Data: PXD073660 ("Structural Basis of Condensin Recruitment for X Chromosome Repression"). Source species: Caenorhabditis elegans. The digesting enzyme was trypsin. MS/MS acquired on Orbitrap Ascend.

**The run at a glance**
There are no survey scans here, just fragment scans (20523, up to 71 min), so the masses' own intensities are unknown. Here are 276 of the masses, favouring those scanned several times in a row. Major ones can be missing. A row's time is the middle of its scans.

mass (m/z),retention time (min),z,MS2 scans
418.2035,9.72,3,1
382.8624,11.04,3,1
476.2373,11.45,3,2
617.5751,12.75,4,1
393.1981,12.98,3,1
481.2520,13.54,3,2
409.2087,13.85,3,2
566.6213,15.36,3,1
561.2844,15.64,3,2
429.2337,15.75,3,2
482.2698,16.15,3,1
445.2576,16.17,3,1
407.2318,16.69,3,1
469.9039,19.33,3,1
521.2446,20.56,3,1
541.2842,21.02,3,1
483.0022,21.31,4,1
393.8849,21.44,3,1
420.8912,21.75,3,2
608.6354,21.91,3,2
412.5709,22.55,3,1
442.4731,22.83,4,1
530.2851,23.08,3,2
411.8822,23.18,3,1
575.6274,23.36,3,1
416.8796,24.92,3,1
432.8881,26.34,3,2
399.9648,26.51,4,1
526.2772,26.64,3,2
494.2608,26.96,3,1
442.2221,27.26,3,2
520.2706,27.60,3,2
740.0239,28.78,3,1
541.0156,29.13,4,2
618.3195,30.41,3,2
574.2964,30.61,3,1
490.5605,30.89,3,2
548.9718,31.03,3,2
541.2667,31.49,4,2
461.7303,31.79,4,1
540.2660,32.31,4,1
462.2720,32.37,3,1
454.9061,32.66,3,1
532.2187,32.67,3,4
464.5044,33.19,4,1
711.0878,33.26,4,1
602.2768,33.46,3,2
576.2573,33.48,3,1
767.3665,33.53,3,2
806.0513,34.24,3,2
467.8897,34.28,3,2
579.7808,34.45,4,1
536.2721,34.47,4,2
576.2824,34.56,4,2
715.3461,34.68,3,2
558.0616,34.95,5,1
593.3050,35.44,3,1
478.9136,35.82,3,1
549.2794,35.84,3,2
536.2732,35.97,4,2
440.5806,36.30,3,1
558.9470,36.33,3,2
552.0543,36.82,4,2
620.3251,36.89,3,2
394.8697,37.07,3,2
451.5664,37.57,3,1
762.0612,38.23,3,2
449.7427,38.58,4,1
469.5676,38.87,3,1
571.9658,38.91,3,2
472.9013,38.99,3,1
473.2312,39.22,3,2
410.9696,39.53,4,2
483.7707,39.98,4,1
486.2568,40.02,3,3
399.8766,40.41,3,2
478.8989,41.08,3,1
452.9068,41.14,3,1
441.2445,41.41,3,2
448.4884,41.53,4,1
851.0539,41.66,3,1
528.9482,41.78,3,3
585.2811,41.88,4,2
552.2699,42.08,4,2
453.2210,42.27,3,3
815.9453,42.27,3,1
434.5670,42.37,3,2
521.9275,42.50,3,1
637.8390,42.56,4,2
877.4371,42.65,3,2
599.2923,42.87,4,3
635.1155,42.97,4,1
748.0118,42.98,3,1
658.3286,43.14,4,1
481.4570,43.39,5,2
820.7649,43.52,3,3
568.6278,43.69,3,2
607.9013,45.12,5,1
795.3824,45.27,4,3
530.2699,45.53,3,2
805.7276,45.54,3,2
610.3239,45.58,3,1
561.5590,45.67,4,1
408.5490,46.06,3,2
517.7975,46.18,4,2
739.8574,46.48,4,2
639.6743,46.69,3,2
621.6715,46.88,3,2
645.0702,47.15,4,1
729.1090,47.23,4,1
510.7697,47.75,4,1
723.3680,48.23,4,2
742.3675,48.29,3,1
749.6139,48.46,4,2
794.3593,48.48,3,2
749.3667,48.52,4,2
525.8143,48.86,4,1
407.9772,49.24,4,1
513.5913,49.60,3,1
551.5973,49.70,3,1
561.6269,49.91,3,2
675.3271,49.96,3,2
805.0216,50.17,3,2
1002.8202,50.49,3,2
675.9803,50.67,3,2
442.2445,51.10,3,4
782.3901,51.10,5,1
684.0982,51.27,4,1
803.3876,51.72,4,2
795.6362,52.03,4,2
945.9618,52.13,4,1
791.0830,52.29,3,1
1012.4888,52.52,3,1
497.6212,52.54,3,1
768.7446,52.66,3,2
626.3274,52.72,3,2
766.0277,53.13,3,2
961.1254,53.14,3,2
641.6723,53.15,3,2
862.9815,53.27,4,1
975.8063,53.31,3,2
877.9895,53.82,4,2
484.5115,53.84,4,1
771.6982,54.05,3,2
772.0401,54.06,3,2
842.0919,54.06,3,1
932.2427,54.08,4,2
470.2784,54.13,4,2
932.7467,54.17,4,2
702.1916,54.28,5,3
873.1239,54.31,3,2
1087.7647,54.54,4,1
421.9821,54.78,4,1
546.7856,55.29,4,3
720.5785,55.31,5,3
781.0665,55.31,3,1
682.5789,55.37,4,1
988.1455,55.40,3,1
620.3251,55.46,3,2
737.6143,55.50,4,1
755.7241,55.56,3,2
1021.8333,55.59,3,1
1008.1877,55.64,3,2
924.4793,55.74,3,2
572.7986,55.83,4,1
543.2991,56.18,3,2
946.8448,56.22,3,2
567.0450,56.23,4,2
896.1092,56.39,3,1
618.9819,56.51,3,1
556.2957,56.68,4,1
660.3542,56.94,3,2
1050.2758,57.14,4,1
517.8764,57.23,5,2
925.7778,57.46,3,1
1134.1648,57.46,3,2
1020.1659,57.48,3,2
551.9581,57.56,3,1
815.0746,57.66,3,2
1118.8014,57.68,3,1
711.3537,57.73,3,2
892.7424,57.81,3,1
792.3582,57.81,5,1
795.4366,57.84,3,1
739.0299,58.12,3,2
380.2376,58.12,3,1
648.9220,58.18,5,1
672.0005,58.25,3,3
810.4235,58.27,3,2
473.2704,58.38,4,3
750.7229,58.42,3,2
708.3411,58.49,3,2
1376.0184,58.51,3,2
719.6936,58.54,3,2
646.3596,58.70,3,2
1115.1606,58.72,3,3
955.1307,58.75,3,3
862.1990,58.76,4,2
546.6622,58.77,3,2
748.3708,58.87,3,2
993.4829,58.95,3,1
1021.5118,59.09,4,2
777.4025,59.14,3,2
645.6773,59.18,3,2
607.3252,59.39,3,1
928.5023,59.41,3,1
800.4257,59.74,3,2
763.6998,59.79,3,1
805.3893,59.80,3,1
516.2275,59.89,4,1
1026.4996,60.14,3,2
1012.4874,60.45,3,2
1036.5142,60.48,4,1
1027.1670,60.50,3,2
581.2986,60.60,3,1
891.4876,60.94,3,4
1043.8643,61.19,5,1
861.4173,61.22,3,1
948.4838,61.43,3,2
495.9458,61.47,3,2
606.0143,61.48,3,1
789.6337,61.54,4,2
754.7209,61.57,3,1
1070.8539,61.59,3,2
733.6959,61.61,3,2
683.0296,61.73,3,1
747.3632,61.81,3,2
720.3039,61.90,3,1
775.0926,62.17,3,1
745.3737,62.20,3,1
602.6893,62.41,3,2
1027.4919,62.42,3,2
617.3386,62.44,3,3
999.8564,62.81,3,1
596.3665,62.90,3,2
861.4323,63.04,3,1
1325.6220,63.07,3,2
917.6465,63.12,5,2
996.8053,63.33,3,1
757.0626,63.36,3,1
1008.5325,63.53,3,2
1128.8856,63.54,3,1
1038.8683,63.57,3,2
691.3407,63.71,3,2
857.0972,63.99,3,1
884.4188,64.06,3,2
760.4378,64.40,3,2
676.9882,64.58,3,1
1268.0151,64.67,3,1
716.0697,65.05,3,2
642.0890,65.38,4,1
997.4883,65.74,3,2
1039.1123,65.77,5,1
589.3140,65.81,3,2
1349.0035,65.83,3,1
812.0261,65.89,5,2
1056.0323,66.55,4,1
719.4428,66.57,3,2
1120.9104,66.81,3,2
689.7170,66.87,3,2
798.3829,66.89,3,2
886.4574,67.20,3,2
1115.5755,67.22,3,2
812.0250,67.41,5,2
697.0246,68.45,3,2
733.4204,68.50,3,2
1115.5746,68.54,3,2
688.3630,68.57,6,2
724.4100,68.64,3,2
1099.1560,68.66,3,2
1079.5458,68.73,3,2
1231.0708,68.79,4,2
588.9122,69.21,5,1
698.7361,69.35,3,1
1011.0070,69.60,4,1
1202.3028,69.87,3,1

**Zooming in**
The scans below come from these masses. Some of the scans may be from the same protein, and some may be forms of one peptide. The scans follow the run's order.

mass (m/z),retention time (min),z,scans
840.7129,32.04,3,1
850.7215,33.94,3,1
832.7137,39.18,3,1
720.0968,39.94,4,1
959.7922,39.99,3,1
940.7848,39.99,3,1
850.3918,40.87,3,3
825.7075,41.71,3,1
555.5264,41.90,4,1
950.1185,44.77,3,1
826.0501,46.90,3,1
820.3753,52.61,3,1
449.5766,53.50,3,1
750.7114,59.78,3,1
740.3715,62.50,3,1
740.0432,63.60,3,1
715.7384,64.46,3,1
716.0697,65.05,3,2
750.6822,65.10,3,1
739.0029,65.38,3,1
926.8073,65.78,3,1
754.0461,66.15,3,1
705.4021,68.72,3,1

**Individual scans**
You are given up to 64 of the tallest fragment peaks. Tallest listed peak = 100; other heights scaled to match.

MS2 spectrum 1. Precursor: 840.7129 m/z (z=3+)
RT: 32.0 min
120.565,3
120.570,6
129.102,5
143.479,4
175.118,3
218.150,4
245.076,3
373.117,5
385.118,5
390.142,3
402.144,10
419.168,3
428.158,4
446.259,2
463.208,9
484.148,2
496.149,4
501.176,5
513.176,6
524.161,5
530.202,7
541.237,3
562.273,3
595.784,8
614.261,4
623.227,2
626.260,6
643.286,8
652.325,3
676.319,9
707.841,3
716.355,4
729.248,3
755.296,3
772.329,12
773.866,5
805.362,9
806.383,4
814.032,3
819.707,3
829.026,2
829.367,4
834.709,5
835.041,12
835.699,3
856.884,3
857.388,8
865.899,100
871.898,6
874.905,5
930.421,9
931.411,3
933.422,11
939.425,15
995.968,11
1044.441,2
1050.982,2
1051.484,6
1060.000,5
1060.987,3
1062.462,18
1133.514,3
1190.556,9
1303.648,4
Identified fragments: 175.118 -> y(1), 463.208 -> y(3), 562.273 -> y(4), 676.319 -> y(5), 805.362 -> y(6), 933.422 -> y(7), 1062.462 -> y(8), 1190.556 -> y(9), 595.784 -> y(9)^2+, 1303.648 -> y(10), 652.325 -> y(10)^2+, 716.355 -> y(11)^2+, 773.866 -> y(12)^2+, 874.905 -> y(13)^2+, 939.425 -> y(14)^2+, 995.968 -> y(15)^2+, 1060.000 -> y(16)^2+, 402.144 -> b(3), 530.202 -> b(4), 643.286 -> b(5), 772.329 -> b(6), 707.841 -> y(11)-NH3^2+, 865.899 -> y(13)-H2O^2+, 930.421 -> y(14)-H2O^2+, 1050.982 -> y(16)-H2O^2+, 1051.484 -> y(16)-NH3^2+, 385.118 -> b(3)-NH3, 513.176 -> b(4)-NH3, 626.260 -> b(5)-NH3, 755.296 -> b(6)-NH3, 834.709 -> prec-H2O^3+, 835.041 -> prec-NH3^3+
Assignment: [+27.9949]-QNMQLEW[+15.9949]DQLKEQENVC[+57.0215]QR
P(correct): 90%

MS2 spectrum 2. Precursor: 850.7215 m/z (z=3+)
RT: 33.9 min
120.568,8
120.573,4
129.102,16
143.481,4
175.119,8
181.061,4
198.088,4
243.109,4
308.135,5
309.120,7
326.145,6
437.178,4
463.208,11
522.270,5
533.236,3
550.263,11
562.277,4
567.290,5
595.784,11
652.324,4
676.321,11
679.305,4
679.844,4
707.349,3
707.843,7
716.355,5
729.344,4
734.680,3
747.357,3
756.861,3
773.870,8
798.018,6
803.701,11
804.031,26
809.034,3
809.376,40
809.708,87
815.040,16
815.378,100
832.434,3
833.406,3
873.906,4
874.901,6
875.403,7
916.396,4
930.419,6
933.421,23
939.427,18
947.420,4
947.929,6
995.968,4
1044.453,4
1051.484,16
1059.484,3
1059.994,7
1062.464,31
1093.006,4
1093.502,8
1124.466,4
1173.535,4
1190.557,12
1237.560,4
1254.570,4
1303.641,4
Identified fragments: no assignments
Assignment: no confident match

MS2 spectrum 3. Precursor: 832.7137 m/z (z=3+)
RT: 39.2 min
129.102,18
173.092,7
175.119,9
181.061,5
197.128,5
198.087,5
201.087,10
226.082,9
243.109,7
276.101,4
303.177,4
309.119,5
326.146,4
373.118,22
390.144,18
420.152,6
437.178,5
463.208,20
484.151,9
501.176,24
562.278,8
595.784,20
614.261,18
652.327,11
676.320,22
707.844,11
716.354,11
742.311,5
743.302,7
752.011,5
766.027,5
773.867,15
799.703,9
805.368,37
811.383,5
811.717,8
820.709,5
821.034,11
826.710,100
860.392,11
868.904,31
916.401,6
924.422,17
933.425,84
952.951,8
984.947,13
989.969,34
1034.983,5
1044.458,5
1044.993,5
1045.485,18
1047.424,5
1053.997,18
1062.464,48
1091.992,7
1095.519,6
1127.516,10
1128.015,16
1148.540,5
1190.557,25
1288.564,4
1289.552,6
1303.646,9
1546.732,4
Relative to scan 1, the neutral mass is about 24.00 Da lighter. The peaks in common include scan 1's y(7), y(8), y(9), y(9)^2+, y(10), y(10)^2+, y(11)^2+ and y(12)^2+.
Identified fragments: 175.119 -> y(1), 303.177 -> y(2), 463.208 -> y(3), 562.278 -> y(4), 676.320 -> y(5), 805.368 -> y(6), 933.425 -> y(7), 1062.464 -> y(8), 1190.557 -> y(9), 595.784 -> y(9)^2+, 1303.646 -> y(10), 652.327 -> y(10)^2+, 716.354 -> y(11)^2+, 1546.732 -> y(12), 773.867 -> y(12)^2+, 868.904 -> y(13)^2+, 989.969 -> y(15)^2+, 1053.997 -> y(16)^2+, 1127.516 -> y(17)^2+, 752.011 -> y(17)^3+, 243.109 -> b(2), 390.144 -> b(3), 916.401 -> y(7)-NH3, 1044.458 -> y(8)-H2O, 707.844 -> y(11)-NH3^2+, 860.392 -> y(13)-NH3^2+, 924.422 -> y(14)-H2O^2+, 1044.993 -> y(16)-H2O^2+, 1045.485 -> y(16)-NH3^2+, 1095.519 -> y(17)-CH4SO^2+, 226.082 -> b(2)-NH3, 326.146 -> b(3)-CH4SO, 373.118 -> b(3)-NH3, 501.176 -> b(4)-NH3, 614.261 -> b(5)-NH3, 743.302 -> b(6)-NH3, 1047.424 -> b(8)-H2O, 1288.564 -> b(10)-H2O, 1289.552 -> b(10)-NH3, 811.383 -> prec-CH4SO^3+, 826.710 -> prec-H2O^3+, 276.101 -> int M[+15.9949]Q, 811.717 -> prec-CH4SO^3+ 13C, 1128.015 -> y(17)^2+ 13C
Assignment: QNM[+15.9949]QLEW[+3.9949]DQLKEQENVC[+57.0215]QR
P(correct): 90%

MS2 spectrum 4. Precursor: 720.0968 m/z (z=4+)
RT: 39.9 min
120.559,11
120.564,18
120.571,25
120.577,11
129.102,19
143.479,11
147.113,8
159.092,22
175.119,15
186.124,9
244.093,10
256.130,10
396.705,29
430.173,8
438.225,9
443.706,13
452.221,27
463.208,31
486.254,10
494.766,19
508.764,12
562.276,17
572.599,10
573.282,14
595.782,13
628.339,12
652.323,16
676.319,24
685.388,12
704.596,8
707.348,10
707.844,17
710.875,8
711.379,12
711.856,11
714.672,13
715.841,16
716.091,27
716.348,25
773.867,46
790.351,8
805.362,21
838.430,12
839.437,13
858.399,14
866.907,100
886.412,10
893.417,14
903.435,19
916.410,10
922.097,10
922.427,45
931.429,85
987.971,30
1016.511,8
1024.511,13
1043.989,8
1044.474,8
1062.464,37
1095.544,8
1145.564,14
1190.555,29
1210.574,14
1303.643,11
Compared with scan 1, this peptide measures about 357.24 Da heavier. Recurring here: that scan's y(6), y(8), y(9), y(9)^2+, y(10), y(10)^2+, y(11)^2+ and y(12)^2+.
Identified fragments: 175.119 -> y(1), 463.208 -> y(3), 562.276 -> y(4), 676.319 -> y(5), 805.362 -> y(6), 1062.464 -> y(8), 1190.555 -> y(9), 595.782 -> y(9)^2+, 1303.643 -> y(10), 652.323 -> y(10)^2+, 716.348 -> y(11)^2+, 773.867 -> y(12)^2+, 866.907 -> y(13)^2+, 931.429 -> y(14)^2+, 987.971 -> y(15)^2+, 922.097 -> y(21)^3+, 628.339 -> b(5), 903.435 -> b(7), 452.221 -> b(7)^2+, 1016.511 -> b(8), 508.764 -> b(8)^2+, 1145.564 -> b(9), 573.282 -> b(9)^2+, 707.348 -> y(11)-H2O^2+, 707.844 -> y(11)-NH3^2+, 858.399 -> y(13)-NH3^2+, 922.427 -> y(14)-H2O^2+, 711.379 -> b(6)-CH4SO, 839.437 -> b(7)-CH4SO, 886.412 -> b(7)-NH3, 443.706 -> b(7)-NH3^2+, 715.841 -> prec-NH3^4+, 244.093 -> int DQ, 430.173 -> int WDQ, 159.092 -> imm W, 716.091 -> prec-NH3^4+ 13C
Assignment: ISK[+57.0215]QNM[+15.9949]QLEWDQLKEQENVC[+57.0215]QR
P(correct): 55%
Lower-ranked matches: [+57.0215]-ISKQNM[+15.9949]QLEWDQLKEQENVC[+57.0215]QR - 10%
The fragments leave the site open.

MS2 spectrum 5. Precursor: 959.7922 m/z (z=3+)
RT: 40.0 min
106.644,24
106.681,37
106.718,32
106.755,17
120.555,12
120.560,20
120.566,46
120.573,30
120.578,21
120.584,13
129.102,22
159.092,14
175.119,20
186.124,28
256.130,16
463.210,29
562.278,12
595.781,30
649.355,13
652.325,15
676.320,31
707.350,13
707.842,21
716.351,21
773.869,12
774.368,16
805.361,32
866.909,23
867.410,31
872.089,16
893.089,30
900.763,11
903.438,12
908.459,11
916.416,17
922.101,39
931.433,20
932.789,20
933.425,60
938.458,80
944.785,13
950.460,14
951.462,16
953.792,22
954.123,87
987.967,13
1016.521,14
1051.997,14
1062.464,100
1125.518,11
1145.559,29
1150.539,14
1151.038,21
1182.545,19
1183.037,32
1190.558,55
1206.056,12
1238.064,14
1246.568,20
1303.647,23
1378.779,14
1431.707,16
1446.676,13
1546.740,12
Relative to scan 1, this peptide measures about 357.24 Da heavier. Shared peaks include that scan's y(7), y(8), y(9), y(9)^2+, y(10), y(10)^2+, y(11)^2+ and y(12)^2+.
Identified fragments: 175.119 -> y(1), 463.210 -> y(3), 562.278 -> y(4), 676.320 -> y(5), 805.361 -> y(6), 933.425 -> y(7), 1062.464 -> y(8), 1190.558 -> y(9), 595.781 -> y(9)^2+, 1303.647 -> y(10), 652.325 -> y(10)^2+, 1431.707 -> y(11), 716.351 -> y(11)^2+, 1546.740 -> y(12), 773.869 -> y(12)^2+, 866.909 -> y(13)^2+, 931.433 -> y(14)^2+, 987.967 -> y(15)^2+, 1051.997 -> y(16)^2+, 1125.518 -> y(17)^2+, 1182.545 -> y(18)^2+, 1246.568 -> y(19)^2+, 893.089 -> y(20)^3+, 922.101 -> y(21)^3+, 903.438 -> b(7), 1016.521 -> b(8), 1145.559 -> b(9), 1446.676 -> b(11), 908.459 -> b(14)^2+, 707.350 -> y(11)-H2O^2+, 707.842 -> y(11)-NH3^2+, 1150.539 -> y(18)-CH4SO^2+, 1238.064 -> y(19)-NH3^2+, 938.458 -> prec-CH4SO^3+, 953.792 -> prec-H2O^3+, 954.123 -> prec-NH3^3+, 159.092 -> imm W, 774.368 -> y(12)^2+ 13C, 867.410 -> y(13)^2+ 13C, 1151.038 -> y(18)-CH4SO^2+ 13C, 1183.037 -> y(18)^2+ 13C
Assignment: ISK[+57.0215]QNM[+15.9949]QLEWDQLKEQENVC[+57.0215]QR
P(correct): 60%
Lower-ranked matches: [+57.0215]-ISKQNM[+15.9949]QLEWDQLKEQENVC[+57.0215]QR - 10%
The fragments leave the site open.

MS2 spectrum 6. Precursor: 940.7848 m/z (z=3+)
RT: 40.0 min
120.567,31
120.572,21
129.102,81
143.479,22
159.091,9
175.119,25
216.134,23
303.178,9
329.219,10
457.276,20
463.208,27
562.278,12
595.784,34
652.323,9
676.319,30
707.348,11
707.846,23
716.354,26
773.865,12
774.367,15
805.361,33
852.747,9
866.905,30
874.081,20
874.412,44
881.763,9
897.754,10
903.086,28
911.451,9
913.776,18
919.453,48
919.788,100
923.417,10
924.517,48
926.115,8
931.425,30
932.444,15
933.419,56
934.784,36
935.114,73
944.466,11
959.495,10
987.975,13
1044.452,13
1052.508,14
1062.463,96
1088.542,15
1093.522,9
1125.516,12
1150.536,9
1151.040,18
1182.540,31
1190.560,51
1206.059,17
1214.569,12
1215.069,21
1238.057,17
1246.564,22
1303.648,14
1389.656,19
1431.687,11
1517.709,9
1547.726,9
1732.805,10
Compared with scan 1, the neutral mass is about 300.22 Da heavier. Shared peaks include scan 1's y(7), y(8), y(9), y(9)^2+, y(10), y(10)^2+, y(11)^2+ and y(12)^2+.
Identified fragments: 175.119 -> y(1), 303.178 -> y(2), 463.208 -> y(3), 562.278 -> y(4), 676.319 -> y(5), 805.361 -> y(6), 933.419 -> y(7), 1062.463 -> y(8), 1190.560 -> y(9), 595.784 -> y(9)^2+, 1303.648 -> y(10), 652.323 -> y(10)^2+, 1431.687 -> y(11), 716.354 -> y(11)^2+, 773.865 -> y(12)^2+, 1732.805 -> y(13), 866.905 -> y(13)^2+, 931.425 -> y(14)^2+, 987.975 -> y(15)^2+, 1125.516 -> y(17)^2+, 1182.540 -> y(18)^2+, 1246.564 -> y(19)^2+, 874.081 -> y(20)^3+, 903.086 -> y(21)^3+, 329.219 -> b(3), 457.276 -> b(4), 959.495 -> b(8), 1088.542 -> b(9), 1389.656 -> b(11), 1517.709 -> b(12), 944.466 -> b(15)^2+, 1044.452 -> y(8)-H2O, 707.348 -> y(11)-H2O^2+, 707.846 -> y(11)-NH3^2+, 1093.522 -> y(17)-CH4SO^2+, 1150.536 -> y(18)-CH4SO^2+, 1214.569 -> y(19)-CH4SO^2+, 1238.057 -> y(19)-NH3^2+, 919.453 -> prec-CH4SO^3+, 934.784 -> prec-H2O^3+, 935.114 -> prec-NH3^3+, 216.134 -> int SK, 159.091 -> imm W, 774.367 -> y(12)^2+ 13C, 874.412 -> y(20)^3+ 13C, 919.788 -> prec-CH4SO^3+ 13C, 1151.040 -> y(18)-CH4SO^2+ 13C, 1215.069 -> y(19)-CH4SO^2+ 13C
Assignment: ISKQNM[+15.9949]QLEWDQLKEQENVC[+57.0215]QR
P(correct): 99%

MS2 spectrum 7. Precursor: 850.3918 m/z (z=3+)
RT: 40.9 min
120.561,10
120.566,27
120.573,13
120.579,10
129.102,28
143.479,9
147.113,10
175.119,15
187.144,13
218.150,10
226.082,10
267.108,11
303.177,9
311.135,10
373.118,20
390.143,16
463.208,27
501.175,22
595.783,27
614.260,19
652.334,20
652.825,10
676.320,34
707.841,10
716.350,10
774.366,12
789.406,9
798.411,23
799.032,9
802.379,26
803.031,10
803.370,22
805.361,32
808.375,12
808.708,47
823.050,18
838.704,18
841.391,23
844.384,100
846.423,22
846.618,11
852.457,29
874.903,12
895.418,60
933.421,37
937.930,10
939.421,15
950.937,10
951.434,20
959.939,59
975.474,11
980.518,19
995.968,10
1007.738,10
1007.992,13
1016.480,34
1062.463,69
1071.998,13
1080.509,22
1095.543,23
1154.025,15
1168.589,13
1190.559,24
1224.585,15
Relative to scan 1, the neutral mass is about 29.04 Da heavier. The peaks in common include that scan's y(3), y(5), y(6), y(7), y(8), y(9), y(9)^2+ and y(11)^2+.
Identified fragments: 175.119 -> y(1), 303.177 -> y(2), 463.208 -> y(3), 676.320 -> y(5), 805.361 -> y(6), 933.421 -> y(7), 1062.463 -> y(8), 1190.559 -> y(9), 595.783 -> y(9)^2+, 716.350 -> y(11)^2+, 802.379 -> y(12)^2+, 895.418 -> y(13)^2+, 959.939 -> y(14)^2+, 1016.480 -> y(15)^2+, 1080.509 -> y(16)^2+, 1154.025 -> y(17)^2+, 390.143 -> b(3), 707.841 -> y(11)-NH3^2+, 950.937 -> y(14)-H2O^2+, 951.434 -> y(14)-NH3^2+, 1071.998 -> y(16)-NH3^2+, 226.082 -> b(2)-NH3, 373.118 -> b(3)-NH3, 501.175 -> b(4)-NH3, 614.260 -> b(5)-NH3, 844.384 -> prec-H2O^3+
Assignment: QNM[+15.9949]QLEWD[+57.0215]QLKEQENVC[+57.0215]QR
P(correct): 90%

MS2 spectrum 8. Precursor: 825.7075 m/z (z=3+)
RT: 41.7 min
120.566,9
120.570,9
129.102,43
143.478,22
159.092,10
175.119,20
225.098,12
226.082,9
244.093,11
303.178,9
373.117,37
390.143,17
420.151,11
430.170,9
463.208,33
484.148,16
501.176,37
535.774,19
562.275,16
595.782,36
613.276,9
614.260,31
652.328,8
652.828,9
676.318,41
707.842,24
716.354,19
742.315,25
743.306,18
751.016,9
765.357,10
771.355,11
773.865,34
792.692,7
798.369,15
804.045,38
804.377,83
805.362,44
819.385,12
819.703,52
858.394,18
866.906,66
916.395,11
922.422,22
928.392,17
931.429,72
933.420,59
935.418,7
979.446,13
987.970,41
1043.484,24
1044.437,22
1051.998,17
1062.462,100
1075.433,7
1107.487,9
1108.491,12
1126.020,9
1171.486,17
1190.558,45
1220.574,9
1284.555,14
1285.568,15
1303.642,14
Relative to scan 7, the neutral mass is about 74.05 Da lighter. Recurring here: scan 7's y(3), y(5), y(6), y(7), y(8), y(9), y(9)^2+ and y(11)^2+.
Identified fragments: 175.119 -> y(1), 303.178 -> y(2), 463.208 -> y(3), 562.275 -> y(4), 676.318 -> y(5), 805.362 -> y(6), 933.420 -> y(7), 1062.462 -> y(8), 1190.558 -> y(9), 595.782 -> y(9)^2+, 1303.642 -> y(10), 652.328 -> y(10)^2+, 716.354 -> y(11)^2+, 773.865 -> y(12)^2+, 866.906 -> y(13)^2+, 931.429 -> y(14)^2+, 987.970 -> y(15)^2+, 1051.998 -> y(16)^2+, 226.082 -> b(2), 373.117 -> b(3), 501.176 -> b(4), 614.260 -> b(5), 743.306 -> b(6), 916.395 -> y(7)-NH3, 707.842 -> y(11)-NH3^2+, 765.357 -> y(12)-NH3^2+, 858.394 -> y(13)-NH3^2+, 922.422 -> y(14)-H2O^2+, 1043.484 -> y(16)-NH3^2+, 484.148 -> b(4)-NH3, 804.377 -> prec-CH4SO^3+, 819.703 -> prec-H2O^3+, 244.093 -> int DQ, 390.143 -> int NM[+15.9949]Q, 430.170 -> int WDQ, 159.092 -> imm W, 652.828 -> y(10)^2+ 13C
Assignment: [-17.0265]-QNM[+15.9949]QLEWDQLKEQENVC[+57.0215]QR
P(correct): 99%

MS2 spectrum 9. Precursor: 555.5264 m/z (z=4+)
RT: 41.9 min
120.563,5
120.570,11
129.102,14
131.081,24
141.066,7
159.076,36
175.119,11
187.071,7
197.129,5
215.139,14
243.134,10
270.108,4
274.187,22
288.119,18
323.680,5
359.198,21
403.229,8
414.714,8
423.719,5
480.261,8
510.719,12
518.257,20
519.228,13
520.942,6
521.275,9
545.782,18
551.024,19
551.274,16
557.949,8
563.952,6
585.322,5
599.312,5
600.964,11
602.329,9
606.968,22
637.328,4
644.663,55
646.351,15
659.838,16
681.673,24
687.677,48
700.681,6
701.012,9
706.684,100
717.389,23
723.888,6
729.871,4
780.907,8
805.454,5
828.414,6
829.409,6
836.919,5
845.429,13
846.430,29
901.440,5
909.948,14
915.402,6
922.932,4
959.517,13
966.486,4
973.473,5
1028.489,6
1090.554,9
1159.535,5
Identified fragments: 175.119 -> y(1), 274.187 -> y(2), 403.229 -> y(3), 518.257 -> y(4), 646.351 -> y(5), 323.680 -> y(5)^2+, 717.389 -> y(6), 359.198 -> y(6)^2+, 846.430 -> y(7), 423.719 -> y(7)^2+, 959.517 -> y(8), 480.261 -> y(8)^2+, 1090.554 -> y(9), 545.782 -> y(9)^2+, 602.329 -> y(10)^2+, 659.838 -> y(11)^2+, 723.888 -> y(12)^2+, 780.907 -> y(13)^2+, 520.942 -> y(13)^3+, 845.429 -> y(14)^2+, 563.952 -> y(14)^3+, 909.948 -> y(15)^2+, 606.968 -> y(15)^3+, 966.486 -> y(16)^2+, 644.663 -> y(16)^3+, 687.677 -> y(17)^3+, 706.684 -> y(18)^3+, 159.076 -> b(2), 288.119 -> b(3), 828.414 -> y(7)-H2O, 829.409 -> y(7)-NH3, 414.714 -> y(7)-H2O^2+, 836.919 -> y(14)-NH3^2+, 141.066 -> b(2)-H2O, 270.108 -> b(3)-H2O, 131.081 -> a(2), 551.024 -> prec-H2O^4+, 551.274 -> prec-NH3^4+, 187.071 -> int GE, 215.139 -> int EL-CO, 243.134 -> int EL, 521.275 -> y(13)^3+ 13C
Assignment: TGELEENKDIMLEAKDEVR
P(correct): 99%

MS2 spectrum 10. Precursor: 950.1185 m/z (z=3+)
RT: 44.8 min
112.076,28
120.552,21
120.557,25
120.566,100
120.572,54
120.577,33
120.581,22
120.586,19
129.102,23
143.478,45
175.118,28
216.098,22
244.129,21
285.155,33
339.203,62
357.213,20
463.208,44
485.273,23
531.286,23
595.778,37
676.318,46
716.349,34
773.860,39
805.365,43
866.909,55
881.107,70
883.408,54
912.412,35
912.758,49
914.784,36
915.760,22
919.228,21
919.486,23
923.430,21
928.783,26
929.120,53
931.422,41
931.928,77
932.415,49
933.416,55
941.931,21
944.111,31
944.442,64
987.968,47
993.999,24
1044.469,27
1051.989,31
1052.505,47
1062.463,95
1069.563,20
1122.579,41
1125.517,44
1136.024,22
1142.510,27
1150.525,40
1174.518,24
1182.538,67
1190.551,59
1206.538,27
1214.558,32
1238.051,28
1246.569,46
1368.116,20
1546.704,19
Compared with scan 6, this peptide measures about 28.00 Da heavier. Recurring here: that scan's y(11)^2+, y(12)^2+, y(13)^2+, y(14)^2+, y(15)^2+, y(17)^2+, y(18)^2+ and y(19)^2+. Shifted by that mass, divided by the ion's charge: that scan's b(3) to 357.213, b(4) to 485.273, y(20)^3+ to 883.408.
Identified fragments: 175.118 -> y(1), 463.208 -> y(3), 676.318 -> y(5), 805.365 -> y(6), 933.416 -> y(7), 1062.463 -> y(8), 1190.551 -> y(9), 595.778 -> y(9)^2+, 716.349 -> y(11)^2+, 1546.704 -> y(12), 773.860 -> y(12)^2+, 866.909 -> y(13)^2+, 931.422 -> y(14)^2+, 987.968 -> y(15)^2+, 1051.989 -> y(16)^2+, 1125.517 -> y(17)^2+, 1182.538 -> y(18)^2+, 1246.569 -> y(19)^2+, 883.408 -> y(20)^3+, 1368.116 -> y(21)^2+, 357.213 -> b(3), 485.273 -> b(4), 1044.469 -> y(8)-H2O, 1238.051 -> y(19)-NH3^2+, 339.203 -> b(3)-H2O, 928.783 -> prec-CH4SO^3+, 944.111 -> prec-H2O^3+, 944.442 -> prec-NH3^3+, 244.129 -> int SK[+27.9949], 285.155 -> int K[+27.9949]Q, 929.120 -> prec-CH4SO^3+ 13C, 931.928 -> y(14)^2+ 13C
Assignment: ISK[+27.9949]QNM[+15.9949]QLEWDQLKEQENVC[+57.0215]QR
P(correct): 85%

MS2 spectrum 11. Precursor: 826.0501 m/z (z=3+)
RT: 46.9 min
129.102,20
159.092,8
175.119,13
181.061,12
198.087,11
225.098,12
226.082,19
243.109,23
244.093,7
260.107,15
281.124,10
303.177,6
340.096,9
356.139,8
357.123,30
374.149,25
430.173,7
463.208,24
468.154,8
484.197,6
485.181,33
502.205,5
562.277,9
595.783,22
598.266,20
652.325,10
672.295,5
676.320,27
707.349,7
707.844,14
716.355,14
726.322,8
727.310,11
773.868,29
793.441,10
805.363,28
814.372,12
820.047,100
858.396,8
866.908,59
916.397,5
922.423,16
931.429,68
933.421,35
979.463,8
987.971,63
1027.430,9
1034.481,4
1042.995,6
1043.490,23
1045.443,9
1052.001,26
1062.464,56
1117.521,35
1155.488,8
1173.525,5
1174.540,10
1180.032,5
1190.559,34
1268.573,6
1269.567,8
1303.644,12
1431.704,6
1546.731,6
Relative to scan 7, the neutral mass is about 73.03 Da lighter. The peaks in common include that scan's y(3), y(5), y(6), y(7), y(8), y(9), y(9)^2+ and y(11)^2+. Shifted by that mass, divided by the ion's charge: that scan's y(17)^2+ to 1117.521.
Identified fragments: 175.119 -> y(1), 303.177 -> y(2), 463.208 -> y(3), 562.277 -> y(4), 676.320 -> y(5), 805.363 -> y(6), 933.421 -> y(7), 1062.464 -> y(8), 1190.559 -> y(9), 595.783 -> y(9)^2+, 1303.644 -> y(10), 652.325 -> y(10)^2+, 1431.704 -> y(11), 716.355 -> y(11)^2+, 1546.731 -> y(12), 773.868 -> y(12)^2+, 866.908 -> y(13)^2+, 931.429 -> y(14)^2+, 987.971 -> y(15)^2+, 1052.001 -> y(16)^2+, 1117.521 -> y(17)^2+, 1174.540 -> y(18)^2+, 243.109 -> b(2), 374.149 -> b(3), 502.205 -> b(4), 1045.443 -> b(8), 707.844 -> b(11)^2+, 916.397 -> y(7)-NH3, 1173.525 -> y(9)-NH3, 707.349 -> y(11)-H2O^2+, 858.396 -> y(13)-NH3^2+, 922.423 -> y(14)-H2O^2+, 979.463 -> y(15)-NH3^2+, 1042.995 -> y(16)-H2O^2+, 1043.490 -> y(16)-NH3^2+, 225.098 -> b(2)-H2O, 226.082 -> b(2)-NH3, 356.139 -> b(3)-H2O, 357.123 -> b(3)-NH3, 484.197 -> b(4)-H2O, 485.181 -> b(4)-NH3, 598.266 -> b(5)-NH3, 726.322 -> b(6)-H2O, 727.310 -> b(6)-NH3, 1027.430 -> b(8)-H2O, 1155.488 -> b(9)-H2O, 1268.573 -> b(10)-H2O, 1269.567 -> b(10)-NH3, 820.047 -> prec-H2O^3+, 244.093 -> int DQ, 260.107 -> int MQ, 430.173 -> int WDQ, 159.092 -> imm W
Assignment: QNMQLEWDQLKEQENVC[+57.0215]QR
P(correct): 99%

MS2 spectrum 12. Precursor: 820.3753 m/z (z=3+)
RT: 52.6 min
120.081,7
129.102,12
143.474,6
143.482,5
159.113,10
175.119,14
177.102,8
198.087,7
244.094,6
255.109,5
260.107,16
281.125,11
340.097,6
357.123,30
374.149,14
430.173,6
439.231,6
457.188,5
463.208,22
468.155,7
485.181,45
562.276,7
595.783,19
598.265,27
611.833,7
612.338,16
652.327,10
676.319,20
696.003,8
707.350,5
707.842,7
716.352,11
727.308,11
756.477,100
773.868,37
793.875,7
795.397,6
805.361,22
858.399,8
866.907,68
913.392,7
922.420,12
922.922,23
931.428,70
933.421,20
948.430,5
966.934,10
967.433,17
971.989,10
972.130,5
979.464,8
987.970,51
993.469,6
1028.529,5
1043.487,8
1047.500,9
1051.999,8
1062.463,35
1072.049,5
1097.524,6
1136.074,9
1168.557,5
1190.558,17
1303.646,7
Against scan 8, this peptide measures about 16.00 Da lighter. Recurring here: that scan's y(10), y(10)^2+, y(11)^2+, y(12)^2+, y(13)^2+, y(14)^2+, y(15)^2+ and y(16)^2+. Shifted by that mass: that scan's b(3) to 357.123, b(4) to 485.181, b(5) to 598.265, b(6) to 727.308.
Identified fragments: 175.119 -> y(1), 463.208 -> y(3), 562.276 -> y(4), 676.319 -> y(5), 805.361 -> y(6), 933.421 -> y(7), 1062.463 -> y(8), 1190.558 -> y(9), 595.783 -> y(9)^2+, 1303.646 -> y(10), 652.327 -> y(10)^2+, 716.352 -> y(11)^2+, 773.868 -> y(12)^2+, 866.907 -> y(13)^2+, 931.428 -> y(14)^2+, 987.970 -> y(15)^2+, 1051.999 -> y(16)^2+, 357.123 -> b(3), 485.181 -> b(4), 598.265 -> b(5), 727.308 -> b(6), 913.392 -> b(7), 707.350 -> y(11)-H2O^2+, 707.842 -> y(11)-NH3^2+, 858.399 -> y(13)-NH3^2+, 922.420 -> y(14)-H2O^2+, 922.922 -> y(14)-NH3^2+, 979.464 -> y(15)-NH3^2+, 1043.487 -> y(16)-NH3^2+, 340.097 -> b(3)-NH3, 468.155 -> b(4)-NH3, 198.087 -> a(2), 457.188 -> a(4), 244.094 -> int DQ, 260.107 -> int MQ, 374.149 -> int NMQ, 430.173 -> int WDQ
Assignment: [-17.0265]-QNMQLEWDQLKEQENVC[+57.0215]QR
P(correct): 99%

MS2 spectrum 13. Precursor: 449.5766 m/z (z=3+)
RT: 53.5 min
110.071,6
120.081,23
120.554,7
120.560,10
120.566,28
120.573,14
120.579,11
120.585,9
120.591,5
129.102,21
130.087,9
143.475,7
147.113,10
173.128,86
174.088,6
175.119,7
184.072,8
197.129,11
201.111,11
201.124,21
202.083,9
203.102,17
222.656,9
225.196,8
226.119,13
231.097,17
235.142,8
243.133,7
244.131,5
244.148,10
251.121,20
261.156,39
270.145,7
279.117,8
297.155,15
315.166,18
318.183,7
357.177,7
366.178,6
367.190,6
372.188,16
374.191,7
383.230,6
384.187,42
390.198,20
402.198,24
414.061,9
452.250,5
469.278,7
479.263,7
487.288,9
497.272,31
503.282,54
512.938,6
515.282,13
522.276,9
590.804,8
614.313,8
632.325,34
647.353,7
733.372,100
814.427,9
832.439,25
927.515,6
Identified fragments: 147.113 -> y(1), 261.156 -> y(2), 390.198 -> y(3), 503.282 -> y(4), 632.325 -> y(5), 733.372 -> y(6), 367.190 -> y(6)^2+, 832.439 -> y(7), 201.124 -> b(2), 315.166 -> b(3), 402.198 -> b(4), 515.282 -> b(5), 129.102 -> y(1)-H2O, 130.087 -> y(1)-NH3, 244.131 -> y(2)-NH3, 372.188 -> y(3)-H2O, 614.313 -> y(5)-H2O, 814.427 -> y(7)-H2O, 927.515 -> y(8)-H2O, 297.155 -> b(3)-H2O, 384.187 -> b(4)-H2O, 497.272 -> b(5)-H2O, 173.128 -> a(2), 487.288 -> a(5), 174.088 -> int NS-CO, 184.072 -> int NS-H2O, 202.083 -> int NS, 203.102 -> int TE-CO, 231.097 -> int TE, 243.133 -> int EL, 357.177 -> int LEN
Assignment: SLNSIVTELENK
P(correct): 99%

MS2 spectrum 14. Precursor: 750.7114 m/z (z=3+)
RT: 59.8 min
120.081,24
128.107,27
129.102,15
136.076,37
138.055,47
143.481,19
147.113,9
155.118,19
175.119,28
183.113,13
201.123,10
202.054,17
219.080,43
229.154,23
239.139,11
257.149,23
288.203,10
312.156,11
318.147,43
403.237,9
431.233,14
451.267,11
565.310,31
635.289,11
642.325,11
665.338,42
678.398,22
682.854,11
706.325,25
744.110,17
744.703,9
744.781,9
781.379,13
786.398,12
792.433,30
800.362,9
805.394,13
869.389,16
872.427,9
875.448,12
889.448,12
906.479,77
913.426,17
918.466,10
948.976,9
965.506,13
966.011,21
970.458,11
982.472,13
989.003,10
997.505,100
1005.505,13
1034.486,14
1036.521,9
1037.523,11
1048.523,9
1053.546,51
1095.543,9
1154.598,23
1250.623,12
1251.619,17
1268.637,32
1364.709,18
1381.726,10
Identified fragments: 175.119 -> y(1), 288.203 -> y(2), 451.267 -> y(3), 565.310 -> y(4), 678.398 -> y(5), 792.433 -> y(6), 906.479 -> y(7), 1053.546 -> y(8), 1154.598 -> y(9), 1268.637 -> y(10), 1381.726 -> y(11), 219.080 -> b(2), 318.147 -> b(3), 431.233 -> b(4), 635.289 -> b(6), 706.325 -> b(7), 869.389 -> b(8), 982.472 -> b(9), 889.448 -> y(7)-NH3, 1036.521 -> y(8)-NH3, 1250.623 -> y(10)-H2O, 1251.619 -> y(10)-NH3, 682.854 -> y(11)-NH3^2+, 642.325 -> b(7)-CH4SO, 805.394 -> b(8)-CH4SO, 403.237 -> a(4), 744.703 -> prec-H2O^3+, 120.081 -> imm F, 136.076 -> imm Y, 1037.523 -> y(8)-NH3 13C
Assignment: AM[+15.9949]VIGM[+15.9949]AYLNTFNNLNYLR
P(correct): 90%

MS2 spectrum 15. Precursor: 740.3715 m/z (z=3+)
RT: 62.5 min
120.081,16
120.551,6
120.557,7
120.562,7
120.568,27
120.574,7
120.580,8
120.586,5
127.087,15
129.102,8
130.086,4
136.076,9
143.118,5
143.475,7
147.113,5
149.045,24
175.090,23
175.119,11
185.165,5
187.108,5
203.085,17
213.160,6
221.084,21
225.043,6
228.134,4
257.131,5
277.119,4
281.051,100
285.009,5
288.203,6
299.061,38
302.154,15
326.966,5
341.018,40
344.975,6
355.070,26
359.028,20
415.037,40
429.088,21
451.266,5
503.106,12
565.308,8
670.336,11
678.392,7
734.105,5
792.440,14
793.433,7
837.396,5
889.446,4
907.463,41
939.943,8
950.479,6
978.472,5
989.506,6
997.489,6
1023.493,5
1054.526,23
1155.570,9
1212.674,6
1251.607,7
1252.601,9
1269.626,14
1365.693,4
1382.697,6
Relative to scan 14, the neutral mass is about 31.02 Da lighter. Recurring here: that scan's y(1), y(2), y(3), y(4), y(5) and y(6).
Identified fragments: 175.119 -> y(1), 288.203 -> y(2), 451.266 -> y(3), 565.308 -> y(4), 678.392 -> y(5), 792.440 -> y(6), 907.463 -> y(7), 1054.526 -> y(8), 1155.570 -> y(9), 1269.626 -> y(10), 1382.697 -> y(11), 203.085 -> b(2), 302.154 -> b(3), 837.396 -> b(8), 950.479 -> b(9), 1251.607 -> y(10)-H2O, 1252.601 -> y(10)-NH3, 1365.693 -> y(11)-NH3, 175.090 -> a(2), 120.081 -> imm F, 136.076 -> imm Y
Assignment: AMVIGMAYLNTFN[+0.9840]NLNYLR
P(correct): 90%
Lower-ranked matches: AMVIGMAYLNTFNN[+0.9840]LNYLR - 10%
The fragments leave the site open.

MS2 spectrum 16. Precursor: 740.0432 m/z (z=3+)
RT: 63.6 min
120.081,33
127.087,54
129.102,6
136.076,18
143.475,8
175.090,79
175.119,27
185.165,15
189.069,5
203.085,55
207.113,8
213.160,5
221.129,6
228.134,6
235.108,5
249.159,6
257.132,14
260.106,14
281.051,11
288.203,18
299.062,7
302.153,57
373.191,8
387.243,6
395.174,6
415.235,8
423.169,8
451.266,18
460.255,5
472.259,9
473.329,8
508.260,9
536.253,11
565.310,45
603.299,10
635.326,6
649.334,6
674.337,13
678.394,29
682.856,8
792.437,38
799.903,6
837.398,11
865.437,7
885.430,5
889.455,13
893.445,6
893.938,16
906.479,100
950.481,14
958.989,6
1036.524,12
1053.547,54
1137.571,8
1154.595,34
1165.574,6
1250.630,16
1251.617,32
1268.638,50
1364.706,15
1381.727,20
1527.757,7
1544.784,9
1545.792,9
Relative to scan 15, this peptide measures about 0.98 Da lighter. The peaks in common include scan 15's b(8), b(9), y(1), y(2), y(3), y(4), y(5) and y(6). Moved by the same mass: that scan's y(7) to 906.479, y(8) to 1053.547, y(9) to 1154.595, y(10) to 1268.638, y(11) to 1381.727.
Identified fragments: 175.119 -> y(1), 288.203 -> y(2), 451.266 -> y(3), 565.310 -> y(4), 678.394 -> y(5), 792.437 -> y(6), 906.479 -> y(7), 1053.547 -> y(8), 1154.595 -> y(9), 1268.638 -> y(10), 1381.727 -> y(11), 1544.784 -> y(12), 958.989 -> y(16)^2+, 203.085 -> b(2), 302.153 -> b(3), 415.235 -> b(4), 472.259 -> b(5), 603.299 -> b(6), 674.337 -> b(7), 837.398 -> b(8), 950.481 -> b(9), 1165.574 -> b(11), 889.455 -> y(7)-NH3, 1036.524 -> y(8)-NH3, 1137.571 -> y(9)-NH3, 1250.630 -> y(10)-H2O, 1251.617 -> y(10)-NH3, 1364.706 -> y(11)-NH3, 682.856 -> y(11)-NH3^2+, 1527.757 -> y(12)-NH3, 799.903 -> y(13)-NH3^2+, 893.445 -> y(15)-H2O^2+, 893.938 -> y(15)-NH3^2+, 175.090 -> a(2), 387.243 -> a(4), 185.165 -> int VI-CO, 189.069 -> int GM, 207.113 -> int AY-CO, 213.160 -> int VI, 228.134 -> int LN, 235.108 -> int AY, 260.106 -> int GMA, 373.191 -> int IGMA, 423.169 -> int GMAY, 120.081 -> imm F, 136.076 -> imm Y, 1545.792 -> y(12) 13C
Assignment: AMVIGMAYLNTFNNLNYLR
P(correct): 99%

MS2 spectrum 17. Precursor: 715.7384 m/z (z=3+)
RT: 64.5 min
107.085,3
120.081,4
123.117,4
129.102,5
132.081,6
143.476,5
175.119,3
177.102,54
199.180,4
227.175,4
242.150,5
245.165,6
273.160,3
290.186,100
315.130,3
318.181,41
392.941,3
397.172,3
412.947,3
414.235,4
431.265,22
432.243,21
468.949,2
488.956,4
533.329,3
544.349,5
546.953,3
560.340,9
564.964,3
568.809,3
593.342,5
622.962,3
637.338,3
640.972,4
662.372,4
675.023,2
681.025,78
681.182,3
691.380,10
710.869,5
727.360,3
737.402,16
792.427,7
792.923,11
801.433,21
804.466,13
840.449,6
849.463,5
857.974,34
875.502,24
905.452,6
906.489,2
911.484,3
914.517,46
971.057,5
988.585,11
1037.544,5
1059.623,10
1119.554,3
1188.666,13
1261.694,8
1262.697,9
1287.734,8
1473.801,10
Identified fragments: 432.243 -> y(4), 560.340 -> y(5), 691.380 -> y(6), 804.466 -> y(7), 875.502 -> y(8), 988.585 -> y(9), 1059.623 -> y(10), 1188.666 -> y(11), 1287.734 -> y(12), 1473.801 -> y(14), 737.402 -> y(14)^2+, 801.433 -> y(15)^2+, 857.974 -> y(16)^2+, 914.517 -> y(17)^2+, 971.057 -> y(18)^2+, 318.181 -> b(2), 431.265 -> b(3), 544.349 -> b(4), 129.102 -> y(1)-H2O, 414.235 -> y(4)-H2O, 792.427 -> y(15)-H2O^2+, 792.923 -> y(15)-NH3^2+, 849.463 -> y(16)-NH3^2+, 177.102 -> a(1), 290.186 -> a(2), 199.180 -> int LI-CO, 227.175 -> int LI, 242.150 -> int LQ, 315.130 -> int QGE, 120.081 -> imm F
Assignment: [+57.0215]-FLILQGEVEAIALMKPTSK
P(correct): 80%

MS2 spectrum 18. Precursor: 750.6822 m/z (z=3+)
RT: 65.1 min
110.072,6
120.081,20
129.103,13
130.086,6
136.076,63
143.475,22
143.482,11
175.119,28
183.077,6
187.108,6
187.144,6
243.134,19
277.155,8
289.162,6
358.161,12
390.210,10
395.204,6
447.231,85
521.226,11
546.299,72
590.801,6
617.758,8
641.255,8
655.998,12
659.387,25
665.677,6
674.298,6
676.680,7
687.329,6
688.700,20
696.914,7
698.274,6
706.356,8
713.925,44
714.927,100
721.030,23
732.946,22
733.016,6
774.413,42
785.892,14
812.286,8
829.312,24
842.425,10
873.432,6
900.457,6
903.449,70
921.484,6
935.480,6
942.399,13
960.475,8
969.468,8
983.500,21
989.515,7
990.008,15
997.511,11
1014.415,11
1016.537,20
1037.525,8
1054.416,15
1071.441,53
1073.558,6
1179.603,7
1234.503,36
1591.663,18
Identified fragments: 175.119 -> y(1), 289.162 -> y(2), 390.210 -> y(3), 447.231 -> y(4), 546.299 -> y(5), 659.387 -> y(6), 774.413 -> y(7), 903.449 -> y(8), 1016.537 -> y(9), 1179.603 -> y(10), 641.255 -> b(5), 698.274 -> b(6), 829.312 -> b(7), 942.399 -> b(8), 1071.441 -> b(9), 1234.503 -> b(10), 1591.663 -> b(13), 812.286 -> b(7)-NH3, 1054.416 -> b(9)-NH3, 243.134 -> int LE, 277.155 -> int YI, 358.161 -> int IED, 521.226 -> int YIED, 136.076 -> imm Y
Assignment: NPNE[+57.0215]EGMLEYIEDIVGTNR
P(correct): 30%
Lower-ranked matches: NPNEE[+57.0215]GMLEYIEDIVGTNR - 30%; [+57.0215]-NPNEEGMLEYIEDIVGTNR - 5%
The fragments leave the site open.

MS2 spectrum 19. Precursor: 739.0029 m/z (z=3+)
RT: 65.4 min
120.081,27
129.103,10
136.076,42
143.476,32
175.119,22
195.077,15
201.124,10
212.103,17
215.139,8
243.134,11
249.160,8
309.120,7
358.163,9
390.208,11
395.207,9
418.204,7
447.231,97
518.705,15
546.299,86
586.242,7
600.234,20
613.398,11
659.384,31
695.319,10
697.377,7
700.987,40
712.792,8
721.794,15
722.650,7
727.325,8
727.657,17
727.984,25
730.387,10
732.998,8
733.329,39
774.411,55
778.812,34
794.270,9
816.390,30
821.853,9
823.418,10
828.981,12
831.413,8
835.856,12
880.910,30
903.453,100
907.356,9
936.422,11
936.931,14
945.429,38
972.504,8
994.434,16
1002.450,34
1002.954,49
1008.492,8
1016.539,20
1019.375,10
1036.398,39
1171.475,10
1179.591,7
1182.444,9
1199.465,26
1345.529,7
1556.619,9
Identified fragments: 175.119 -> y(1), 390.208 -> y(3), 447.231 -> y(4), 546.299 -> y(5), 659.384 -> y(6), 774.411 -> y(7), 903.453 -> y(8), 1016.539 -> y(9), 1179.591 -> y(10), 880.910 -> y(15)^2+, 945.429 -> y(16)^2+, 1002.450 -> y(17)^2+, 700.987 -> y(18)^3+, 212.103 -> b(2), 794.270 -> b(7), 907.356 -> b(8), 1036.398 -> b(9), 1199.465 -> b(10), 1556.619 -> b(13), 936.422 -> y(16)-H2O^2+, 195.077 -> b(2)-NH3, 309.120 -> b(3)-NH3, 1019.375 -> b(9)-NH3, 1182.444 -> b(10)-NH3, 1171.475 -> a(10), 732.998 -> prec-H2O^3+, 733.329 -> prec-NH3^3+, 215.139 -> int LE-CO, 243.134 -> int LE, 358.163 -> int IED, 136.076 -> imm Y, 936.931 -> y(16)-H2O^2+ 13C, 1002.954 -> y(17)^2+ 13C
Assignment: NPNEEGMLEYIEDIVGTNR with a sodium ion in place of a proton (+21.982 Da); the site is not settled
P(correct): 90%

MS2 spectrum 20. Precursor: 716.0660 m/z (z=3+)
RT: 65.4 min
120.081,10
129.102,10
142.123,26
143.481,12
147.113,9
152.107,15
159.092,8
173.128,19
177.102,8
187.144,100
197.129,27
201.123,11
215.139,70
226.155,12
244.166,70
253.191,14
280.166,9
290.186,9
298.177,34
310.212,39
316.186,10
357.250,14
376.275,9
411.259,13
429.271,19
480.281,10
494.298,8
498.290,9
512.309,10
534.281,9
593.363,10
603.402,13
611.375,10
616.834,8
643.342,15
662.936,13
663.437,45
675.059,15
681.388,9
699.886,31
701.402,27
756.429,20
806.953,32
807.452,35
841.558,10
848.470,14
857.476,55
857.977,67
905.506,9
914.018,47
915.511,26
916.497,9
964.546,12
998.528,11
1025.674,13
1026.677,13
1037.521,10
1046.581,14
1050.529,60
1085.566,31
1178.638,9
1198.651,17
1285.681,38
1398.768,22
Identified fragments: no assignments
Assignment: not identified

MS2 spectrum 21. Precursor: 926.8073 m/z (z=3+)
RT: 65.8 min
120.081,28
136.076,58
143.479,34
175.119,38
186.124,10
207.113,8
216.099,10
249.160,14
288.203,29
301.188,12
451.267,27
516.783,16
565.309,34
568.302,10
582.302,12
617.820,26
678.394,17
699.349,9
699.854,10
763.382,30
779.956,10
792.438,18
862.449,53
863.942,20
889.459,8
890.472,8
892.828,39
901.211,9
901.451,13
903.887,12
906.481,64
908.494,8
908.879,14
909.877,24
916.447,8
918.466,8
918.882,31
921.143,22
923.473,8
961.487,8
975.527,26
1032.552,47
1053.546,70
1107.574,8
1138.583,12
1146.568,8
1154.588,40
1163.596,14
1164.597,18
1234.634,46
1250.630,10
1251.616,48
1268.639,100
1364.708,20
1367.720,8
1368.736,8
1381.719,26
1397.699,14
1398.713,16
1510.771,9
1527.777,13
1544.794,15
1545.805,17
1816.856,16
Identified fragments: 175.119 -> y(1), 288.203 -> y(2), 451.267 -> y(3), 565.309 -> y(4), 678.394 -> y(5), 792.438 -> y(6), 906.481 -> y(7), 1053.546 -> y(8), 1154.588 -> y(9), 1268.639 -> y(10), 1381.719 -> y(11), 1544.794 -> y(12), 763.382 -> b(6), 862.449 -> b(7), 975.527 -> b(8), 1032.552 -> b(9), 516.783 -> b(9)^2+, 1163.596 -> b(10), 582.302 -> b(10)^2+, 1234.634 -> b(11), 617.820 -> b(11)^2+, 1397.699 -> b(12), 699.349 -> b(12)^2+, 1510.771 -> b(13), 889.459 -> y(7)-NH3, 1250.630 -> y(10)-H2O, 1251.616 -> y(10)-NH3, 1364.708 -> y(11)-NH3, 1527.777 -> y(12)-NH3, 1146.568 -> b(10)-NH3, 921.143 -> prec-NH3^3+, 216.099 -> int NT, 120.081 -> imm F, 136.076 -> imm Y, 699.854 -> b(12)^2+ 13C, 1164.597 -> b(10) 13C, 1398.713 -> b(12) 13C, 1545.805 -> y(12) 13C
Assignment: VFEK[+57.0215]AMVIGMAYLNTFNNLNYLR
P(correct): 40%
Lower-ranked matches: VFE[+57.0215]KAMVIGMAYLNTFNNLNYLR - 15%; [+57.0215]-VFEKAMVIGMAYLNTFNNLNYLR - 10%; VFEKAM[+57.0215]VIGMAYLNTFNNLNYLR - 5%
The fragments leave the site open.

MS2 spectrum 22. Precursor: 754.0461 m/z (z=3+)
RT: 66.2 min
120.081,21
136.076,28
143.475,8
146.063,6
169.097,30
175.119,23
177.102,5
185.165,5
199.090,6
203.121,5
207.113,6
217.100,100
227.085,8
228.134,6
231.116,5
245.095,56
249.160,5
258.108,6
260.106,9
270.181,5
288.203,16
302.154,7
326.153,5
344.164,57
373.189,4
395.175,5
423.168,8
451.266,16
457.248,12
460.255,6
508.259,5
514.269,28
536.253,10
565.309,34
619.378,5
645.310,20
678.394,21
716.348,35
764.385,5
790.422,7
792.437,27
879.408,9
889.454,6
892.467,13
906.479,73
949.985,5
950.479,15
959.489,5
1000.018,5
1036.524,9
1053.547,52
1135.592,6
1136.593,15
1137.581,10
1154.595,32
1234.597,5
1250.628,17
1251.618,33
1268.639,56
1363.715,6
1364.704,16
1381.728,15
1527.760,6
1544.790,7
Relative to scan 16, the neutral mass is about 42.01 Da heavier. Recurring here: scan 16's y(5), y(6), y(7), y(8), y(9), y(10), y(11) and y(12). Shifted by that mass: scan 16's b(2) to 245.095, b(3) to 344.164, b(4) to 457.248, b(5) to 514.269, b(6) to 645.310.
Identified fragments: 175.119 -> y(1), 288.203 -> y(2), 451.266 -> y(3), 565.309 -> y(4), 678.394 -> y(5), 792.437 -> y(6), 906.479 -> y(7), 1053.547 -> y(8), 1154.595 -> y(9), 1268.639 -> y(10), 1381.728 -> y(11), 1544.790 -> y(12), 245.095 -> b(2), 344.164 -> b(3), 457.248 -> b(4), 514.269 -> b(5), 645.310 -> b(6), 716.348 -> b(7), 879.408 -> b(8), 889.454 -> y(7)-NH3, 1036.524 -> y(8)-NH3, 1136.593 -> y(9)-H2O, 1250.628 -> y(10)-H2O, 1251.618 -> y(10)-NH3, 1363.715 -> y(11)-H2O, 1364.704 -> y(11)-NH3, 1527.760 -> y(12)-NH3, 764.385 -> y(12)-NH3^2+, 949.985 -> y(16)-H2O^2+, 950.479 -> y(16)-NH3^2+, 1000.018 -> y(17)-NH3^2+, 227.085 -> b(2)-H2O, 326.153 -> b(3)-H2O, 217.100 -> a(2), 203.121 -> int MV-CO, 228.134 -> int LN, 231.116 -> int MV, 260.106 -> int GMA, 270.181 -> int VIG, 302.154 -> int IGM, 373.189 -> int IGMA, 423.168 -> int GMAY, 120.081 -> imm F, 136.076 -> imm Y
Assignment: [+42.0106]-AMVIGMAYLNTFNNLNYLR
P(correct): 85%

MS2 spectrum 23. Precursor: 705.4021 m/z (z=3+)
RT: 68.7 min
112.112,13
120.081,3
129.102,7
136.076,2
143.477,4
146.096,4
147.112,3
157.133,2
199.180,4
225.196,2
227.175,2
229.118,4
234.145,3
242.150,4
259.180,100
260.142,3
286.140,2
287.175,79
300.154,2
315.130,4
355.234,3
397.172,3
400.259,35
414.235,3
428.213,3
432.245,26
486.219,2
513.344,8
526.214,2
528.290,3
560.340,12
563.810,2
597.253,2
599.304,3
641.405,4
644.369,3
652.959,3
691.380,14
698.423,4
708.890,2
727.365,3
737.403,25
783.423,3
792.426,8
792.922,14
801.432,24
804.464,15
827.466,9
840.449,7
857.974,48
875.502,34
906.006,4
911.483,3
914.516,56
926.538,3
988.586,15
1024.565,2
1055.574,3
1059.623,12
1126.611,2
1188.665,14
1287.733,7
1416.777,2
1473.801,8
Identified fragments: 147.112 -> y(1), 234.145 -> y(2), 432.245 -> y(4), 560.340 -> y(5), 691.380 -> y(6), 804.464 -> y(7), 875.502 -> y(8), 988.586 -> y(9), 1059.623 -> y(10), 1188.665 -> y(11), 1287.733 -> y(12), 644.369 -> y(12)^2+, 1416.777 -> y(13), 708.890 -> y(13)^2+, 1473.801 -> y(14), 737.403 -> y(14)^2+, 801.432 -> y(15)^2+, 857.974 -> y(16)^2+, 914.516 -> y(17)^2+, 287.175 -> b(2), 400.259 -> b(3), 513.344 -> b(4), 641.405 -> b(5), 698.423 -> b(6), 827.466 -> b(7), 926.538 -> b(8), 1055.574 -> b(9), 1126.611 -> b(10), 129.102 -> y(1)-H2O, 414.235 -> y(4)-H2O, 792.426 -> y(15)-H2O^2+, 792.922 -> y(15)-NH3^2+, 906.006 -> y(17)-NH3^2+, 146.096 -> a(1), 259.180 -> a(2), 199.180 -> int LI-CO, 227.175 -> int LI, 229.118 -> int EV, 242.150 -> int LQ, 260.142 -> int MK, 286.140 -> int GEV, 300.154 -> int VEA, 315.130 -> int QGE, 355.234 -> int ILQ, 428.213 -> int LQGE, 120.081 -> imm F
Assignment: [+26.0157]-FLILQGEVEAIALMKPTSK
P(correct): 75%

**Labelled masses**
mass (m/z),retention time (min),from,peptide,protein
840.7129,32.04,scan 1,[+27.9949]-QNMQLEW[+15.9949]DQLKEQENVC[+57.0215]QR,dpy-27
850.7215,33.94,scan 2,unassigned,-
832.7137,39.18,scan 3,QNM[+15.9949]QLEW[+3.9949]DQLKEQENVC[+57.0215]QR,dpy-27
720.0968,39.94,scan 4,ISK[+57.0215]QNM[+15.9949]QLEWDQLKEQENVC[+57.0215]QR (uncertain),"dpy-27, if the peptide is right"
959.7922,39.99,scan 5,ISK[+57.0215]QNM[+15.9949]QLEWDQLKEQENVC[+57.0215]QR (uncertain),"dpy-27, if the peptide is right"
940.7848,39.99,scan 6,ISKQNM[+15.9949]QLEWDQLKEQENVC[+57.0215]QR,dpy-27
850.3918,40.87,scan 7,QNM[+15.9949]QLEWD[+57.0215]QLKEQENVC[+57.0215]QR,dpy-27
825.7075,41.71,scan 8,[-17.0265]-QNM[+15.9949]QLEWDQLKEQENVC[+57.0215]QR,dpy-27
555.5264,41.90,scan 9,TGELEENKDIMLEAKDEVR,dpy-27
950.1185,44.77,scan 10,ISK[+27.9949]QNM[+15.9949]QLEWDQLKEQENVC[+57.0215]QR,dpy-27
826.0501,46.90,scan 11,QNMQLEWDQLKEQENVC[+57.0215]QR,dpy-27
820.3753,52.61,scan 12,[-17.0265]-QNMQLEWDQLKEQENVC[+57.0215]QR,dpy-27
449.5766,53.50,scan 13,SLNSIVTELENK,dpy-27
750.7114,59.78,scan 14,AM[+15.9949]VIGM[+15.9949]AYLNTFNNLNYLR,dpy-27
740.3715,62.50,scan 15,AMVIGMAYLNTFN[+0.9840]NLNYLR (site uncertain),dpy-27
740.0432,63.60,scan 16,AMVIGMAYLNTFNNLNYLR,dpy-27
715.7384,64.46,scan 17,[+57.0215]-FLILQGEVEAIALMKPTSK (uncertain),"dpy-27, if the peptide is right"
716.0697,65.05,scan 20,unassigned,-
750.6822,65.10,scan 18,NPNE[+57.0215]EGMLEYIEDIVGTNR (only a guess),"dpy-27, if the peptide is right"
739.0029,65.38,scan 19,"NPNEEGMLEYIEDIVGTNR plus a sodium ion in place of a proton (+21.982 Da), site not determined",dpy-27
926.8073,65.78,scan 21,VFEK[+57.0215]AMVIGMAYLNTFNNLNYLR (only a guess),"dpy-27, if the peptide is right"
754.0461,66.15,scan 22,[+42.0106]-AMVIGMAYLNTFNNLNYLR,dpy-27
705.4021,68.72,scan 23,[+26.0157]-FLILQGEVEAIALMKPTSK (uncertain),"dpy-27, if the peptide is right"

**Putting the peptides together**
- Scans 1, 3, 6, 7, 8, 9, 10, 11, 12, 13, 14, 15, 16, 19 and 22: 6 peptides of Chromosome condensation protein dpy-27 (dpy-27, P48996). These scans cover residues 253-271, 310-328, 354-372, 380-391 and 446-467 of its 1469 residues. Scans 4, 5, 17, 18, 21 and 23 may belong here too.